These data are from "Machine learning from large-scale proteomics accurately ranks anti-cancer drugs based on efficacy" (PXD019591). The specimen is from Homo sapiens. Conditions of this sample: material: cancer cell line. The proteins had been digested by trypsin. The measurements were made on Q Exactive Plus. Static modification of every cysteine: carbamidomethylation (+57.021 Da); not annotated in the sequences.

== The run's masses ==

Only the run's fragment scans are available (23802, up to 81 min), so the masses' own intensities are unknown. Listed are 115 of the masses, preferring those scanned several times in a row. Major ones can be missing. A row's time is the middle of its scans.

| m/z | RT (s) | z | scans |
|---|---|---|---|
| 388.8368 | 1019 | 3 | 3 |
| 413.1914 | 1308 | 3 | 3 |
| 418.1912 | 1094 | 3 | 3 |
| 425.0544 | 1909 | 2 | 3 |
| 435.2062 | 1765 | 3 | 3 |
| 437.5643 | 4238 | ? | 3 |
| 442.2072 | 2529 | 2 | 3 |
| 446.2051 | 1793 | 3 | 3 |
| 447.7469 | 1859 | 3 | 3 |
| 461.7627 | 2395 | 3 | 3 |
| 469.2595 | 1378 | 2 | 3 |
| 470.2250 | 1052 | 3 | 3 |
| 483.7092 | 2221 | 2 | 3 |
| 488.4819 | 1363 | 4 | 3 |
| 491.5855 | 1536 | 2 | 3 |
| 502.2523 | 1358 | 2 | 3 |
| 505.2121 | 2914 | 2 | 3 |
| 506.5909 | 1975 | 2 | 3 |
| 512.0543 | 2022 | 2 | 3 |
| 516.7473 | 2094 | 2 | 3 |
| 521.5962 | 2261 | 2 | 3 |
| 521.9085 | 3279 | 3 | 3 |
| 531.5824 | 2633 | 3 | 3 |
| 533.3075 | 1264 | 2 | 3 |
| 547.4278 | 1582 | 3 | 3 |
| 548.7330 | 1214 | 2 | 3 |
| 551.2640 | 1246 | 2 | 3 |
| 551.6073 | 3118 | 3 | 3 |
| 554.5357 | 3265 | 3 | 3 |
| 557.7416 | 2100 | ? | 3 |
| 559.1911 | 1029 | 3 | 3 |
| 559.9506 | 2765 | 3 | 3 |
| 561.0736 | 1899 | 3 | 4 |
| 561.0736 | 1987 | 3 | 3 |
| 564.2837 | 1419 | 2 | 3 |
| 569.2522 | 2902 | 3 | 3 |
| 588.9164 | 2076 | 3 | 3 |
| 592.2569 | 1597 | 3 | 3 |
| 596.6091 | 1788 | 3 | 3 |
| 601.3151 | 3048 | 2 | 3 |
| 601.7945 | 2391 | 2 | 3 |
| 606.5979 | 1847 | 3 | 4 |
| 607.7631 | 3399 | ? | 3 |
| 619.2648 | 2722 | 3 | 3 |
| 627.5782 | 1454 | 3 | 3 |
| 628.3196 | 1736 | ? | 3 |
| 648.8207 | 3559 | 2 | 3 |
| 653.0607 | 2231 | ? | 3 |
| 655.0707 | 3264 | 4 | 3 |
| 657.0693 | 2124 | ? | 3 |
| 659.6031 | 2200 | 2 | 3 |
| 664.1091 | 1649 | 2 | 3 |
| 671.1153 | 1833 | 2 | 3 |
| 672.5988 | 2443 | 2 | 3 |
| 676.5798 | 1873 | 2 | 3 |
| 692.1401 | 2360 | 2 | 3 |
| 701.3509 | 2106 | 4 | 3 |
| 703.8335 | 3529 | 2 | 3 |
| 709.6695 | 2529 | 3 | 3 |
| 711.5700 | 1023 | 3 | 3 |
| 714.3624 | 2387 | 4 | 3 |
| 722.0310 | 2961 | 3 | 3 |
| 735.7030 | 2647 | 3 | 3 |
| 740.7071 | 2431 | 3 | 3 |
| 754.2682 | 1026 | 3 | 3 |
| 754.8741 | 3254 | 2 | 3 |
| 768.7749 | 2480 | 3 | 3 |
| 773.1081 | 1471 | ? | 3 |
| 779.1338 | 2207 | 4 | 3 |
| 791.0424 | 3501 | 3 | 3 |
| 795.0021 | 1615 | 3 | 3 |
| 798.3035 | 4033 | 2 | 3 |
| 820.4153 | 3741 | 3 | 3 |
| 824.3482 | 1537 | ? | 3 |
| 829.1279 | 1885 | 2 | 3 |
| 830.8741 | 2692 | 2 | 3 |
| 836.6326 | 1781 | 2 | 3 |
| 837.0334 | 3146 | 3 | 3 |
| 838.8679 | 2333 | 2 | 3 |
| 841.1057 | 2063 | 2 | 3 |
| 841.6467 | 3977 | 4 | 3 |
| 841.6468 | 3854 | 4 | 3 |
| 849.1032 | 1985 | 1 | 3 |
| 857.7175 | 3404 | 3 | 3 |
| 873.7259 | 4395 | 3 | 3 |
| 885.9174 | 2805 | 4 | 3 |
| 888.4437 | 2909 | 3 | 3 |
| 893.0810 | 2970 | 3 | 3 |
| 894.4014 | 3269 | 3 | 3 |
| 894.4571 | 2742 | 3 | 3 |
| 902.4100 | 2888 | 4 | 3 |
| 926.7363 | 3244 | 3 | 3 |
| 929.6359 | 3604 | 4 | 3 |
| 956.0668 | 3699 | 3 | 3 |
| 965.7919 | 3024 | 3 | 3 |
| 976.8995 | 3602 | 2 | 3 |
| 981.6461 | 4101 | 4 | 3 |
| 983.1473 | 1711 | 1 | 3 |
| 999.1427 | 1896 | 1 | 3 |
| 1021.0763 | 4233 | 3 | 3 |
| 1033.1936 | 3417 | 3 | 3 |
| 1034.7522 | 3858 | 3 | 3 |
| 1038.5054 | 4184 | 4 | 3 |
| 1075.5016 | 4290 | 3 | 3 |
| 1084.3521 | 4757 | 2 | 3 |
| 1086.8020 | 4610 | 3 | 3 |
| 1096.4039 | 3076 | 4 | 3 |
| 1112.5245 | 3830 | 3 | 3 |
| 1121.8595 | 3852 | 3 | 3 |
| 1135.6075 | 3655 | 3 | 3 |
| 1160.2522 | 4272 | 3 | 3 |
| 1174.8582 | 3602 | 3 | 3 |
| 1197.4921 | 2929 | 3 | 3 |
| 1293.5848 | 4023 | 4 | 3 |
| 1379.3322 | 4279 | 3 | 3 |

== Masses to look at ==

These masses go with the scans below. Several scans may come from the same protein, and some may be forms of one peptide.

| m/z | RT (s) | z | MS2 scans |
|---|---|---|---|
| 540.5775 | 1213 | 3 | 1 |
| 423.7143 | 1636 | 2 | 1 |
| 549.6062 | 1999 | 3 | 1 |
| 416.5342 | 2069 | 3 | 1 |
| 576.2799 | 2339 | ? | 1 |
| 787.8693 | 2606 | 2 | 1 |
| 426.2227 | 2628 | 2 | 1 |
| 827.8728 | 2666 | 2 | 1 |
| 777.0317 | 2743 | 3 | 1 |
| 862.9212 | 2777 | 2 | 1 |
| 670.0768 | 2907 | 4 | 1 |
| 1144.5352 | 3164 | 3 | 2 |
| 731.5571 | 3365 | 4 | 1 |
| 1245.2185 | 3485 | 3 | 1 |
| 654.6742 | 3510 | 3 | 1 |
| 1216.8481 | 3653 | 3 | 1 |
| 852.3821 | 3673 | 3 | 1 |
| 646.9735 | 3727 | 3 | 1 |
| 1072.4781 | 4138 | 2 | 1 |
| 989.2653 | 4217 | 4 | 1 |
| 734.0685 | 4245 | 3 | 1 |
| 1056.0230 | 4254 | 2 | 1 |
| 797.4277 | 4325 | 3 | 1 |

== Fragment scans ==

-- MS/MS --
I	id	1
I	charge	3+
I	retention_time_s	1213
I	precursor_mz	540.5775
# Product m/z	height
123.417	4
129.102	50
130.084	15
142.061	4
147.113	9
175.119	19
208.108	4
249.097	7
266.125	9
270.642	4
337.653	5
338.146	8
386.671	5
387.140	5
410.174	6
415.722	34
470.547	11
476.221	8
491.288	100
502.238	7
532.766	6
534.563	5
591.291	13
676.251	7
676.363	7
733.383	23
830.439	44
Peptide matches: {"HQS(+79.97)DKNPGSSNLQK": "90%"}
Annotation:
147.11	y1
676.36	y6
733.38	y7
830.44	y8
415.72	y8++
266.13	b2
676.25	b5
129.10	y1-H2O
130.08	y1-NH3
249.10	b2-NH3

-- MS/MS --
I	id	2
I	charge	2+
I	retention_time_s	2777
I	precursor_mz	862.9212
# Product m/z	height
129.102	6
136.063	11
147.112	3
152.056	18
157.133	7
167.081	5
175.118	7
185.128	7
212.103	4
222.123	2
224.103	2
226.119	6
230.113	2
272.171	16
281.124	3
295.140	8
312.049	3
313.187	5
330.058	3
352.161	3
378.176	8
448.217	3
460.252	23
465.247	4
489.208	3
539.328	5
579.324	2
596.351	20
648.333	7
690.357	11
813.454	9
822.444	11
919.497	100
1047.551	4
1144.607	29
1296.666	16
Peptide matches: {"ALQTS(+79.97)PQPPEGPGLPR": "80%", "ALQT(+79.97)SPQPPEGPGLPR": "20%"}
Positional isomers that this scan does not fully resolve.
Annotation, assuming the first:
175.12	y1
272.17	y2
539.33	y5
596.35	y6
822.44	y8
919.50	y9
460.25	y9++
1047.55	y10
1144.61	y11
185.13	b2
313.19	b3
579.32	y6-NH3
157.13	a2
212.10	internal-GPG
226.12	internal-PQ
230.11	internal-QT

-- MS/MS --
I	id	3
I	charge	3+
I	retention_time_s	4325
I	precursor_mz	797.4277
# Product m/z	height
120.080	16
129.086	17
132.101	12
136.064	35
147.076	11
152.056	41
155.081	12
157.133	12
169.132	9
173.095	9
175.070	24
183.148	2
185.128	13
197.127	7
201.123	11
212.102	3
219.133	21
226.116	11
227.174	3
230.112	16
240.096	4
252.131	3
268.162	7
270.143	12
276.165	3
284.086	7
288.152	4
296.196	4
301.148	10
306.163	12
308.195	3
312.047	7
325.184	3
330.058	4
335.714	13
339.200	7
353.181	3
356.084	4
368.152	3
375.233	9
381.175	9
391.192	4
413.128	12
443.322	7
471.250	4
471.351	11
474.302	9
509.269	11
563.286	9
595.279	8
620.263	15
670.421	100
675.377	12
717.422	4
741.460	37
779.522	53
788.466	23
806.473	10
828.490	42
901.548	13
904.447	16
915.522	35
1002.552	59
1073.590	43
Peptide matches: {"ALTS(+79.97)PLQLLATQASSSAPVVVTR": "80%", "ALT(+79.97)SPLQLLATQASSSAPVVVTR": "15%"}
Positional isomers that this scan does not fully resolve.
Annotation, assuming the first:
276.17	y2
375.23	y3
474.30	y4
670.42	y6
335.71	y6++
741.46	y7
828.49	y8
915.52	y9
1002.55	y10
1073.59	y11
185.13	b2
904.45	b8
268.16	b3-H2O
806.47	b8-H3PO4
157.13	a2
147.08	internal-SS-CO
169.13	internal-PV-CO
175.07	internal-SS
197.13	internal-PV
201.12	internal-VT
212.10	internal-TQ-H2O
227.17	internal-LL
230.11	internal-TQ
296.20	internal-PVV
301.15	internal-ATQ
339.20	internal-PLQ

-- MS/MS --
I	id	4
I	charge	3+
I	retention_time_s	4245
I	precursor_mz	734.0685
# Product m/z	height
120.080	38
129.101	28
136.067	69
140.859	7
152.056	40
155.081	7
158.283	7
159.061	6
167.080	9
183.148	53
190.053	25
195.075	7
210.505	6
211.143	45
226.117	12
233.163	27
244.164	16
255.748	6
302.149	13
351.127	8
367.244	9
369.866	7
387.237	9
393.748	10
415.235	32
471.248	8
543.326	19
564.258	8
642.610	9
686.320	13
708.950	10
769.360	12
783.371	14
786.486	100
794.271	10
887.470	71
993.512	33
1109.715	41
Peptide matches: {"FLGGQNS(+79.97)PPLPILPFGLKPK": "90%"}
Annotation:
244.16	y2
786.49	y7
393.75	y7++
1109.72	y10
708.95	y13++
129.10	y1-H2O
686.32	b7-H3PO4
783.37	b8-H3PO4
993.51	b10-H3PO4
233.16	a2
302.15	internal-PFG
415.24	internal-LPFG
543.33	internal-PFGLK
120.08	immonium F

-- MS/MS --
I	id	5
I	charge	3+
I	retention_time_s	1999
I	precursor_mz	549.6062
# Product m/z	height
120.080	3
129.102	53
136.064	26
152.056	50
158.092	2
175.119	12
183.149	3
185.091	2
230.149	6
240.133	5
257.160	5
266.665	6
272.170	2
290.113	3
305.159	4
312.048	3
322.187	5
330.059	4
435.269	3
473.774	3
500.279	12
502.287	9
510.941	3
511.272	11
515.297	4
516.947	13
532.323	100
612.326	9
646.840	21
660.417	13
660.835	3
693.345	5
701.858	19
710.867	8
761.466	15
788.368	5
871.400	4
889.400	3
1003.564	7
Peptide matches: {"KQS(+79.97)GYGGQTKPIFR": "99%"}
Annotation:
175.12	y1
322.19	y2
435.27	y3
532.32	y4
266.67	y4++
660.42	y5
761.47	y6
473.77	y8++
1003.56	y9
502.29	y9++
612.33	y11++
257.16	b2
158.09	y1-NH3
305.16	y2-NH3
515.30	y4-NH3
646.84	y12-H3PO4++
710.87	y13-H3PO4++
240.13	b2-NH3
120.08	b2-H2O++
788.37	b8-H3PO4
516.95	p-H3PO4+++
230.15	internal-TK

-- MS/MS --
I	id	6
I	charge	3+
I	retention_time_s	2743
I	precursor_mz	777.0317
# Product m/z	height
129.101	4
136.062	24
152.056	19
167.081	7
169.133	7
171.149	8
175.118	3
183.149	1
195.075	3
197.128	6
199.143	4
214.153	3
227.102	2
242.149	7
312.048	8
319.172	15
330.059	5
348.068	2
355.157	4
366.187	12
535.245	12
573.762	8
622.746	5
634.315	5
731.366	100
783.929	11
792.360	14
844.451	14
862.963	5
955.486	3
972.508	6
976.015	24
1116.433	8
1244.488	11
Peptide matches: {"VVNTDHGS(+79.97)PEQLQIPVTDSGR": "90%", "VVNT(+79.97)DHGSPEQLQIPVTDSGR": "5%"}
Positional isomers that this scan does not fully resolve.
Annotation, assuming the first:
175.12	y1
319.17	y3
535.25	y5
634.32	y6
731.37	y7
366.19	y7++
844.45	y8
972.51	y9
199.14	b2
1116.43	b10
1244.49	b11
622.75	b11++
955.49	y9-NH3
792.36	b8-H3PO4
573.76	b11-H3PO4++
171.15	a2
169.13	internal-PV-CO
197.13	internal-PV
214.15	internal-QL-CO
227.10	internal-PE
242.15	internal-QL
355.16	internal-PEQ

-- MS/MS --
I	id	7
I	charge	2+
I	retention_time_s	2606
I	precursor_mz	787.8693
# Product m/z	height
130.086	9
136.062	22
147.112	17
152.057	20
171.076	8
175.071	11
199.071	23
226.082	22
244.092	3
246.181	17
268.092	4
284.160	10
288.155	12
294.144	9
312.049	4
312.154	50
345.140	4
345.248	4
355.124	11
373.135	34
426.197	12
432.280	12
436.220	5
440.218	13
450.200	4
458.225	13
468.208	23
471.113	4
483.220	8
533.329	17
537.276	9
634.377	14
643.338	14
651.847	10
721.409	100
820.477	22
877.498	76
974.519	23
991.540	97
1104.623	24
Peptide matches: {"SSS(+79.97)ELNGVSTTSVVK": "98%"}
Annotation:
147.11	y1
246.18	y2
345.25	y3
432.28	y4
533.33	y5
634.38	y6
721.41	y7
820.48	y8
877.50	y9
991.54	y10
1104.62	y11
175.07	b2
471.11	b4
130.09	y1-NH3
974.52	y10-NH3
651.85	y13-H3PO4++
244.09	b3-H3PO4
373.14	b4-H3PO4
288.16	internal-VST

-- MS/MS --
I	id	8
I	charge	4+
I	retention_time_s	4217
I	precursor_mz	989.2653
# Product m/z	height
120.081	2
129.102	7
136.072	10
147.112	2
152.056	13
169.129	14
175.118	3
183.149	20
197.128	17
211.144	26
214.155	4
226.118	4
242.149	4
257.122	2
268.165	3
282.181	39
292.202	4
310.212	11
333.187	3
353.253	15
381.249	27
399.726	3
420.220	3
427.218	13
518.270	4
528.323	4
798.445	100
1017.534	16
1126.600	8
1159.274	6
Peptide matches: {"VPLAPITDPQQLQLS(+79.97)PLKGLSLVDKENT(+79.97)PPALSGTR": "30%", "VPLAPITDPQQLQLS(+79.97)PLKGLS(+79.97)LVDKENTPPALSGTR": "10%", "VPLAPIT(+79.97)DPQQLQLS(+79.97)PLKGLSLVDKENTPPALSGTR": "5%", "VPLAPITDPQQLQLSPLKGLS(+79.97)LVDKENT(+79.97)PPALSGTR": "5%"}
Positional isomers that this scan does not fully resolve.
Annotation, assuming the first:
175.12	y1
333.19	y3
420.22	y4
798.45	y8
399.73	y8++
197.13	b2
310.21	b3
381.25	b4
292.20	b3-H2O
353.25	a4
183.15	internal-PL-CO
211.14	internal-PL
214.16	internal-QL-CO
226.12	internal-PQ
242.15	internal-QL
257.12	internal-QQ
282.18	internal-PLA
427.22	internal-PITD

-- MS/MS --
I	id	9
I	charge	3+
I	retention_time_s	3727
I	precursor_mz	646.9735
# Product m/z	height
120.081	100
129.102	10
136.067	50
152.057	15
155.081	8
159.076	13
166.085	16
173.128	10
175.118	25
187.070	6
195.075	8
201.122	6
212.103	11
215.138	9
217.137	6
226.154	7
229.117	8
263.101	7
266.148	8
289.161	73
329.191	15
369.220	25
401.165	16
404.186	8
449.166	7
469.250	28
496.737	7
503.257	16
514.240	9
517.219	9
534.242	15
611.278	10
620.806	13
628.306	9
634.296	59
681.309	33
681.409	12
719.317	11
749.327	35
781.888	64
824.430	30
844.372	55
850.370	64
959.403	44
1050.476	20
Peptide matches: {"NPSFICVATVTDMVDNR": "99%"}
Annotation:
175.12	y1
289.16	y2
404.19	y3
503.26	y4
634.30	y5
749.33	y6
850.37	y7
1050.48	y9
212.10	b2
719.32	b6
195.08	b2-NH3
173.13	internal-TV-CO
201.12	internal-TV
120.08	immonium F

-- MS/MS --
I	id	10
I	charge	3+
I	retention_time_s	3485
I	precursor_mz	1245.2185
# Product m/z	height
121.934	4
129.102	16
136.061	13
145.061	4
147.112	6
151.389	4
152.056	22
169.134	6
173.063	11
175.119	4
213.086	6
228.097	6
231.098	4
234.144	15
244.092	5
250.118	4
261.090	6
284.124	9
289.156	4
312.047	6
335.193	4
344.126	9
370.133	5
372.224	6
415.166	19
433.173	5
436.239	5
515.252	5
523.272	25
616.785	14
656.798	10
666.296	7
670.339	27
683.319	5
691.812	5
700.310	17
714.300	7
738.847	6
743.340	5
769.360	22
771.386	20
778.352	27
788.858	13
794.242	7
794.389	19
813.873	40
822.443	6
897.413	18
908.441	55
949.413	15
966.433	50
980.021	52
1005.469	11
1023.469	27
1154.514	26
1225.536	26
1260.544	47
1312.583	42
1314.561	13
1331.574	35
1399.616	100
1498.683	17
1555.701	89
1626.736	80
Peptide matches: no reliable match

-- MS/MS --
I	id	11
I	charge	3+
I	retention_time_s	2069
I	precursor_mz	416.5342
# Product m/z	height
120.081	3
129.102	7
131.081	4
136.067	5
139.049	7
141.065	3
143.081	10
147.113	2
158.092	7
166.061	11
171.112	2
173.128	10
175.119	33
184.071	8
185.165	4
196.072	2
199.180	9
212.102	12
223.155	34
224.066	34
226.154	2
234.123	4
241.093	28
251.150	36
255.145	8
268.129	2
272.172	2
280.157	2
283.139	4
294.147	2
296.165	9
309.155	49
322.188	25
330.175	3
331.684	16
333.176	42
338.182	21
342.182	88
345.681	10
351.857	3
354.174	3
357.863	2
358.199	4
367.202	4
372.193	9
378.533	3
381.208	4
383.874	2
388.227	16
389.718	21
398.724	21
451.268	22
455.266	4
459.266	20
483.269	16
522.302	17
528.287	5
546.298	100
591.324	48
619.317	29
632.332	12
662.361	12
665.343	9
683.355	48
Peptide matches: {"S(+79.97)NGLIHSANVR": "99%"}
Annotation:
175.12	y1
388.23	y3
459.27	y4
546.30	y5
683.36	y6
342.18	y6++
398.72	y7++
455.27	y8++
158.09	y1-NH3
528.29	y5-H2O
665.34	y6-H2O
333.18	y6-H2O++
389.72	y7-H2O++
184.07	b2-H3PO4
241.09	b3-H3PO4
354.17	b4-H3PO4
383.87	p-H3PO4+++
171.11	internal-GL
223.16	internal-IH-CO
251.15	internal-IH
338.18	internal-IHS
451.27	internal-LIHS

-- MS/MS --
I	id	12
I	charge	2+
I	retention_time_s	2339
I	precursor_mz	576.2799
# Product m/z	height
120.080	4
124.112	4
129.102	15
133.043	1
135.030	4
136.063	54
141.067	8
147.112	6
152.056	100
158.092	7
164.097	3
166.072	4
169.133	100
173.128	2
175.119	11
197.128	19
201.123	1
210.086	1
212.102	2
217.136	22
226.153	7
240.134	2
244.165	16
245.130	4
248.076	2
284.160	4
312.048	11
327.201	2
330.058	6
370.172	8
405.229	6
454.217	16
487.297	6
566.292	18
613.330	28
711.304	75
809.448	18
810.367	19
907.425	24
Peptide matches: {"LMPVSAQT(+79.97)PK": "90%"}
Annotation:
147.11	y1
244.17	y2
711.30	y6
810.37	y7
907.43	y8
454.22	y8++
245.13	b2
129.10	y1-H2O
226.15	y2-H2O
327.20	y3-H3PO4
613.33	y6-H3PO4
809.45	y8-H3PO4
405.23	y8-H3PO4++
217.14	a2
284.16	internal-PVS

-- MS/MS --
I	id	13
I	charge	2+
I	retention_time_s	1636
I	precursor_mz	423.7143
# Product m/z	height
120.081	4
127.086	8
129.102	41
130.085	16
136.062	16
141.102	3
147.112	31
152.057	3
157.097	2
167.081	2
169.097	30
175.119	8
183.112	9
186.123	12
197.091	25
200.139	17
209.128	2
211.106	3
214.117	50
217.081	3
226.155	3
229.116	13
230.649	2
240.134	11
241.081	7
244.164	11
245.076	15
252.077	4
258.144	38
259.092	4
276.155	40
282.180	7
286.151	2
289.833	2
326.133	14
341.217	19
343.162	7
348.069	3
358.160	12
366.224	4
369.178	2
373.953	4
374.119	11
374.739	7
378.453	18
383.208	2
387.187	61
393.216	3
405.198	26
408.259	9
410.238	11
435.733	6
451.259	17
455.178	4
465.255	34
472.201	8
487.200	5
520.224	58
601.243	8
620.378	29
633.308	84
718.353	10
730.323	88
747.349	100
Peptide matches: {"VNLDEEK": "99%"}
Annotation:
147.11	y1
276.16	y2
405.20	y3
520.22	y4
633.31	y5
747.35	y6
214.12	b2
129.10	y1-H2O
130.09	y1-NH3
258.14	y2-H2O
387.19	y3-H2O
730.32	y6-NH3
197.09	b2-NH3
186.12	a2
217.08	internal-DE-CO
229.12	internal-LD
241.08	internal-EE-H2O
245.08	internal-DE
259.09	internal-EE
343.16	internal-NLD
358.16	internal-LDE
374.12	internal-DEE
472.20	internal-NLDE
487.20	internal-LDEE

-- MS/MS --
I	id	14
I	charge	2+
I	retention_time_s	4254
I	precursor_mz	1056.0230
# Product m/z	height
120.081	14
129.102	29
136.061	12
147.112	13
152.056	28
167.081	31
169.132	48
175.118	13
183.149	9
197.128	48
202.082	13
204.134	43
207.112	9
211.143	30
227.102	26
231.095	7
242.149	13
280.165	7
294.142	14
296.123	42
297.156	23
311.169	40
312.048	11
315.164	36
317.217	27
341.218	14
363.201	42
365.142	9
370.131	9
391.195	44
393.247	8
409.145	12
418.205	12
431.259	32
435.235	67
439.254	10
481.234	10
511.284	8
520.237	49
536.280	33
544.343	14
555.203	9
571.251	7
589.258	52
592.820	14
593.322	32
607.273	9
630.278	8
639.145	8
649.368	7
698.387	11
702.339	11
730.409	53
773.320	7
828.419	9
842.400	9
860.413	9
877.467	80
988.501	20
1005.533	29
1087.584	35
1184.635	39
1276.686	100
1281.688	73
Peptide matches: {"QLS(+79.97)PESLGTLQFGELNLGK": "95%"}
Annotation:
147.11	y1
204.13	y2
317.22	y3
431.26	y4
544.34	y5
730.41	y7
877.47	y8
1005.53	y9
1276.69	y12
242.15	b2
409.15	b3
129.10	y1-H2O
988.50	y9-NH3
311.17	b3-H3PO4
341.22	internal-LNL
120.08	immonium F

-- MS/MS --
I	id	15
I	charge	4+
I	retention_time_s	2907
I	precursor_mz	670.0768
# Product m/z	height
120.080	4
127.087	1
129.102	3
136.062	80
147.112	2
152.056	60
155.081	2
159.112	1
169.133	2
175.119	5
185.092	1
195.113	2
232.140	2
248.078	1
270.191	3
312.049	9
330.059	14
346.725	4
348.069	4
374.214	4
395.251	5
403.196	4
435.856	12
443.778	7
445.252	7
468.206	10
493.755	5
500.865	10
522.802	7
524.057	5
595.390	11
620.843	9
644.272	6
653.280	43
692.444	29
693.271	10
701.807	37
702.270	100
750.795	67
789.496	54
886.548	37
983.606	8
Peptide matches: {"RLS(+79.97)SSES(+79.97)PQRDPPPPPPPPPLLR": "40%", "RLSS(+79.97)SES(+79.97)PQRDPPPPPPPPPLLR": "25%", "RLSSS(+79.97)ES(+79.97)PQRDPPPPPPPPPLLR": "15%"}
Positional isomers that this scan does not fully resolve.
Annotation, assuming the first:
175.12	y1
595.39	y5
692.44	y6
346.73	y6++
789.50	y7
395.25	y7++
886.55	y8
443.78	y8++
983.61	y9
270.19	b2
702.27	b11++
750.80	b12++
500.87	b12+++
127.09	b2-NH3++
653.28	b11-H3PO4++
701.81	b12-H3PO4++
195.11	internal-PP

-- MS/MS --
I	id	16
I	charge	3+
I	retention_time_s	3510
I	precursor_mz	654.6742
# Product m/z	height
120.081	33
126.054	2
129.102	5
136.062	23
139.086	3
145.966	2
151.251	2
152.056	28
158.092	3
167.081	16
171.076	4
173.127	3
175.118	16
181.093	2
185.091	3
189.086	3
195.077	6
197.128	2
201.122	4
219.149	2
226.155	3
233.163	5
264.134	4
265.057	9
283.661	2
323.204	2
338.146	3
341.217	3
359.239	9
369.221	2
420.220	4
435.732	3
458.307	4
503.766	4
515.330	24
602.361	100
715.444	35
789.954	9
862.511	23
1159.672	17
Peptide matches: {"ESPS(+79.97)PPKPTVFISGVIAR": "65%", "ES(+79.97)PSPPKPTVFISGVIAR": "25%"}
Positional isomers that this scan does not fully resolve.
Annotation, assuming the first:
175.12	y1
359.24	y3
458.31	y4
515.33	y5
602.36	y6
715.44	y7
862.51	y8
1159.67	y11
158.09	y1-NH3
189.09	a2
167.08	internal-SP-H2O
173.13	internal-TV-CO
185.09	internal-SP
201.12	internal-TV
226.16	internal-PK
265.06	internal-PS(+79.97)
323.20	internal-PPK
341.22	internal-GVIA
120.08	immonium F

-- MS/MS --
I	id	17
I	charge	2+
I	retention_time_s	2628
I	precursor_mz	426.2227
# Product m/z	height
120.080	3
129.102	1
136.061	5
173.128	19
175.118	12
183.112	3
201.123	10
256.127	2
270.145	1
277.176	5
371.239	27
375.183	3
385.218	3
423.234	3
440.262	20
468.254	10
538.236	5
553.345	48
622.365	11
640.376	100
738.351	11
Peptide matches: no reliable match

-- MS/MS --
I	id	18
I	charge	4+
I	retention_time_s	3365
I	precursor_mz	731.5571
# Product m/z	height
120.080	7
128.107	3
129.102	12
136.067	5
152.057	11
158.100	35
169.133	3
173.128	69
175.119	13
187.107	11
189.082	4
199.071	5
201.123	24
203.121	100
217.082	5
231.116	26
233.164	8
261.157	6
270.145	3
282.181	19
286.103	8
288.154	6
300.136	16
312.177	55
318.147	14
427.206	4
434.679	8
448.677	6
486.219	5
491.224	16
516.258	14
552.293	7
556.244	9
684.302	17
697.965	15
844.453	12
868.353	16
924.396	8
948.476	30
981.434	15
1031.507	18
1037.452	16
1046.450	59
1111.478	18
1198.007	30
Peptide matches: {"MVSISSEPFGHLVDDDDIS(+79.97)DQEDHR": "99%"}
Annotation:
175.12	y1
312.18	y2
427.21	y3
556.24	y4
684.30	y5
231.12	b2
318.15	b3
868.35	y7-H3PO4
434.68	y7-H3PO4++
981.43	y8-H3PO4
491.22	y8-H3PO4++
924.40	y16-H3PO4++
1046.45	y18-H3PO4++
1198.01	y21-H3PO4++
300.14	b3-H2O
203.12	a2
173.13	internal-SI-CO
187.11	internal-VS
199.07	internal-SE-H2O
201.12	internal-SI
217.08	internal-SE
270.15	internal-SIS-H2O
288.15	internal-SIS
552.29	internal-PFGHL
120.08	immonium F

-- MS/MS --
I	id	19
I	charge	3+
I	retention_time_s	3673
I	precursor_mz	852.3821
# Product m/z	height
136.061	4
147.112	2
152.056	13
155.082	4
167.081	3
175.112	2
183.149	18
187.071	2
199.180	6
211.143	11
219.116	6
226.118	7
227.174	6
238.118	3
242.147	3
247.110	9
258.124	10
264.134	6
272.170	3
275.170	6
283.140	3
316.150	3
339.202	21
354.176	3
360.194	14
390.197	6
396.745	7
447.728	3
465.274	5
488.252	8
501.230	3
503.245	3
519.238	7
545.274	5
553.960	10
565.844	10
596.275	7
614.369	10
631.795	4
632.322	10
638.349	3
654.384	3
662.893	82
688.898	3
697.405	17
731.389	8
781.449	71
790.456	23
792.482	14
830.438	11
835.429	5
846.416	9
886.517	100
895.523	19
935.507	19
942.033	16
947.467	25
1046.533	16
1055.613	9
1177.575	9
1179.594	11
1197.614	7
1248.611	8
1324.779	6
Peptide matches: {"M(+15.99)VIQGPSS(+79.97)PQGEAMVTDVLEDQK": "75%", "M(+15.99)VIQGPS(+79.97)SPQGEAMVTDVLEDQK": "25%"}
Positional isomers that this scan does not fully resolve.
Annotation, assuming the first:
147.11	y1
275.17	y2
390.20	y3
519.24	y4
632.32	y5
731.39	y6
846.42	y7
947.47	y8
1046.53	y9
1177.58	y10
1248.61	y11
247.11	b2
360.19	b3
488.25	b4
545.27	b5
501.23	y4-H2O
219.12	a2

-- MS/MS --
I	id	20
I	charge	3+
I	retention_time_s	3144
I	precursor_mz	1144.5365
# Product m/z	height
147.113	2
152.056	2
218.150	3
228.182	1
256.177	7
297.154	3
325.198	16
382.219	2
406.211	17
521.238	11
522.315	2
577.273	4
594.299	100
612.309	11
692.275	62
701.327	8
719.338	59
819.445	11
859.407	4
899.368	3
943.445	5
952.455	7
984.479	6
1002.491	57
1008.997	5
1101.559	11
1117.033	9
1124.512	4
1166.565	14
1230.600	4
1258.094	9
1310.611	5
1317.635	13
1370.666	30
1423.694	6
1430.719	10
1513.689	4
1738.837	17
Peptide matches: none found

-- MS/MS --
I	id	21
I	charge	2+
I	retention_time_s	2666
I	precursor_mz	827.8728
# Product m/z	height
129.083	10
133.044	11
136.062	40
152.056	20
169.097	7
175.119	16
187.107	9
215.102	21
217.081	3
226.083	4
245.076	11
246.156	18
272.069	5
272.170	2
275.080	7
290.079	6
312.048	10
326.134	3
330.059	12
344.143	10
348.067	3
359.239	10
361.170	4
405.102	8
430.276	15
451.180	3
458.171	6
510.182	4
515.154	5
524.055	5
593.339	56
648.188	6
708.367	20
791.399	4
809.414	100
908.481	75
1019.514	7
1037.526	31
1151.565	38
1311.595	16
Peptide matches: {"VDECNEVTDYAIAR": "99%"}
Annotation:
175.12	y1
246.16	y2
359.24	y3
430.28	y4
593.34	y5
708.37	y6
809.41	y7
908.48	y8
1037.53	y9
1151.57	y10
1311.60	y11
215.10	b2
344.14	b3
791.40	y7-H2O
1019.51	y9-H2O
326.13	b3-H2O
187.11	a2
217.08	internal-TD
245.08	internal-DE
272.07	internal-EC-H2O
275.08	internal-CN
290.08	internal-EC
451.18	internal-TDYA
133.04	immonium C(cam)

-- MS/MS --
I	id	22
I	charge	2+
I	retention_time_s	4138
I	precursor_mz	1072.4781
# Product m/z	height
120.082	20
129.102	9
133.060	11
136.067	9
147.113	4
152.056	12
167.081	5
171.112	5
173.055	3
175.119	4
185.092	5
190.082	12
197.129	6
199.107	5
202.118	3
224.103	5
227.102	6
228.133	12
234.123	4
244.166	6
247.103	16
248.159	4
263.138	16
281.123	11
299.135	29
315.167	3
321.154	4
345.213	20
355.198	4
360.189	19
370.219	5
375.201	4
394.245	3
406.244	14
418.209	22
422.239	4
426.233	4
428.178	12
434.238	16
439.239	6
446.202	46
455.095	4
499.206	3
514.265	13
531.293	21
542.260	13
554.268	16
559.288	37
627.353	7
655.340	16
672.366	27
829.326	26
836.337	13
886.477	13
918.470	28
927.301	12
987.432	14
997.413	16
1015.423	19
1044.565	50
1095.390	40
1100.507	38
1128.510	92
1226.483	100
Peptide matches: {"RVNS(+79.97)DCDSVLPSNFLLGGN": "99%"}
Annotation:
133.06	y1
190.08	y2
247.10	y3
360.19	y4
918.47	y9
370.22	b3
927.30	b7
1226.48	b10
836.34	b14++
173.06	y2-NH3
439.24	b4-H3PO4
554.27	b5-H3PO4
829.33	b7-H3PO4
1015.42	b9-H3PO4
1095.39	b9-H2O
1128.51	b10-H3PO4
167.08	internal-PS-H2O
171.11	internal-LG
185.09	internal-PS
228.13	internal-LGG
281.12	internal-PSN-H2O
299.14	internal-PSN
375.20	internal-NFL
446.20	internal-PSNF
559.29	internal-PSNFL
672.37	internal-PSNFLL
120.08	immonium F

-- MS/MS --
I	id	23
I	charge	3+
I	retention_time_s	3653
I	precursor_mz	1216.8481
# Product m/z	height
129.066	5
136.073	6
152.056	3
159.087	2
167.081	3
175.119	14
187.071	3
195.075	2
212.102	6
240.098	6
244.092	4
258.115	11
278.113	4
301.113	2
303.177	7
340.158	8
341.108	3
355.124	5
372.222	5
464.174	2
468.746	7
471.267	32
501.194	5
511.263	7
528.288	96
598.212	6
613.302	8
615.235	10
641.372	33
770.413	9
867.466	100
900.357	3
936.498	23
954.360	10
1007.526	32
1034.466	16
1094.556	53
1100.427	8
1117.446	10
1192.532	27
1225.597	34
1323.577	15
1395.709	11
Peptide matches: {"GAEQDNPNQYSWGENYAGSSGLMSAS(+79.97)PELGPAQR": "90%"}
Annotation:
175.12	y1
303.18	y2
471.27	y4
528.29	y5
641.37	y6
770.41	y7
867.47	y8
1034.47	y9
1192.53	y11
1323.58	y12
129.07	b2
501.19	b5
615.24	b6
1117.45	b10
511.26	y5-NH3
936.50	y9-H3PO4
468.75	y9-H3PO4++
1007.53	y10-H3PO4
1094.56	y11-H3PO4
1225.60	y12-H3PO4
613.30	y12-H3PO4++
1395.71	y14-H3PO4
240.10	b3-H2O
598.21	b6-NH3
1100.43	b10-NH3
187.07	internal-GE
212.10	internal-NP
244.09	internal-QD
278.11	internal-NY
301.11	internal-GEN
340.16	internal-PNQ
464.17	internal-GENY
136.07	immonium Y

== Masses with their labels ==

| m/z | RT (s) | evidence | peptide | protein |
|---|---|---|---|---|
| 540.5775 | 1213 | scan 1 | HQS(+79.97)DKNPGSSNLQK | NFX1 |
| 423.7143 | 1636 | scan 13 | VNLDEEK | SART1 |
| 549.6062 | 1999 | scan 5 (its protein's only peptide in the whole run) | KQS(+79.97)GYGGQTKPIFR | RPL36A (or a close relative) (rests on one peptide) |
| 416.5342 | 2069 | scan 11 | S(+79.97)NGLIHSANVR | KIF2C |
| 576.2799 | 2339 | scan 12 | LMPVSAQT(+79.97)PK | MPHOSPH8 |
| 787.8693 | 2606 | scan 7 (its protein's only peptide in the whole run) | SSS(+79.97)ELNGVSTTSVVK | SH3GL3 (rests on one peptide) |
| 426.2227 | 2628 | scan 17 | unlabelled | - |
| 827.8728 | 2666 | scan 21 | VDECNEVTDYAIAR | MCM6 |
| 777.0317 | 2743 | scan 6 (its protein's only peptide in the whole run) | VVNTDHGS(+79.97)PEQLQIPVTDSGR (site uncertain) | SDE2 (rests on one peptide) |
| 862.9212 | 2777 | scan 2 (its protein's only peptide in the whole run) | ALQTS(+79.97)PQPPEGPGLPR (site uncertain) | PPIP5K1 (rests on one peptide) |
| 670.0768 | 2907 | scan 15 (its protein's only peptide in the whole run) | RLS(+79.97)SSES(+79.97)PQRDPPPPPPPPPLLR (only a guess) | TSPYL2, if the peptide is right (rests on one peptide) |
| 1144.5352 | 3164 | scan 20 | unlabelled | - |
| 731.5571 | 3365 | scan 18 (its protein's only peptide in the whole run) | MVSISSEPFGHLVDDDDIS(+79.97)DQEDHR | EIPR1 (rests on one peptide) |
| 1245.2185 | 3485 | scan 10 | unlabelled | - |
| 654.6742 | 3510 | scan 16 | ESPS(+79.97)PPKPTVFISGVIAR (site uncertain) | DAP |
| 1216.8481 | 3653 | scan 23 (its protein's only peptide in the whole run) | GAEQDNPNQYSWGENYAGSSGLMSAS(+79.97)PELGPAQR | PANK4 (rests on one peptide) |
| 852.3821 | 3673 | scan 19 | M(+15.99)VIQGPSS(+79.97)PQGEAMVTDVLEDQK (site uncertain) | TP53BP1 |
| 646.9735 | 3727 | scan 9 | NPSFICVATVTDMVDNR | L3MBTL3 |
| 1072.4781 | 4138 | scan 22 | RVNS(+79.97)DCDSVLPSNFLLGGN | MEPCE |
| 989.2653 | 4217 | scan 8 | VPLAPITDPQQLQLS(+79.97)PLKGLSLVDKENT(+79.97)PPALSGTR (only a guess) | RRM2, if the peptide is right |
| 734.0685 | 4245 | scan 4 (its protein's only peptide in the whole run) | FLGGQNS(+79.97)PPLPILPFGLKPK | DIAPH3 (rests on one peptide) |
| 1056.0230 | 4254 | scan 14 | QLS(+79.97)PESLGTLQFGELNLGK | MAP1A |
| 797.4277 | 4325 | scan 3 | ALTS(+79.97)PLQLLATQASSSAPVVVTR (site uncertain) | FOXK1 |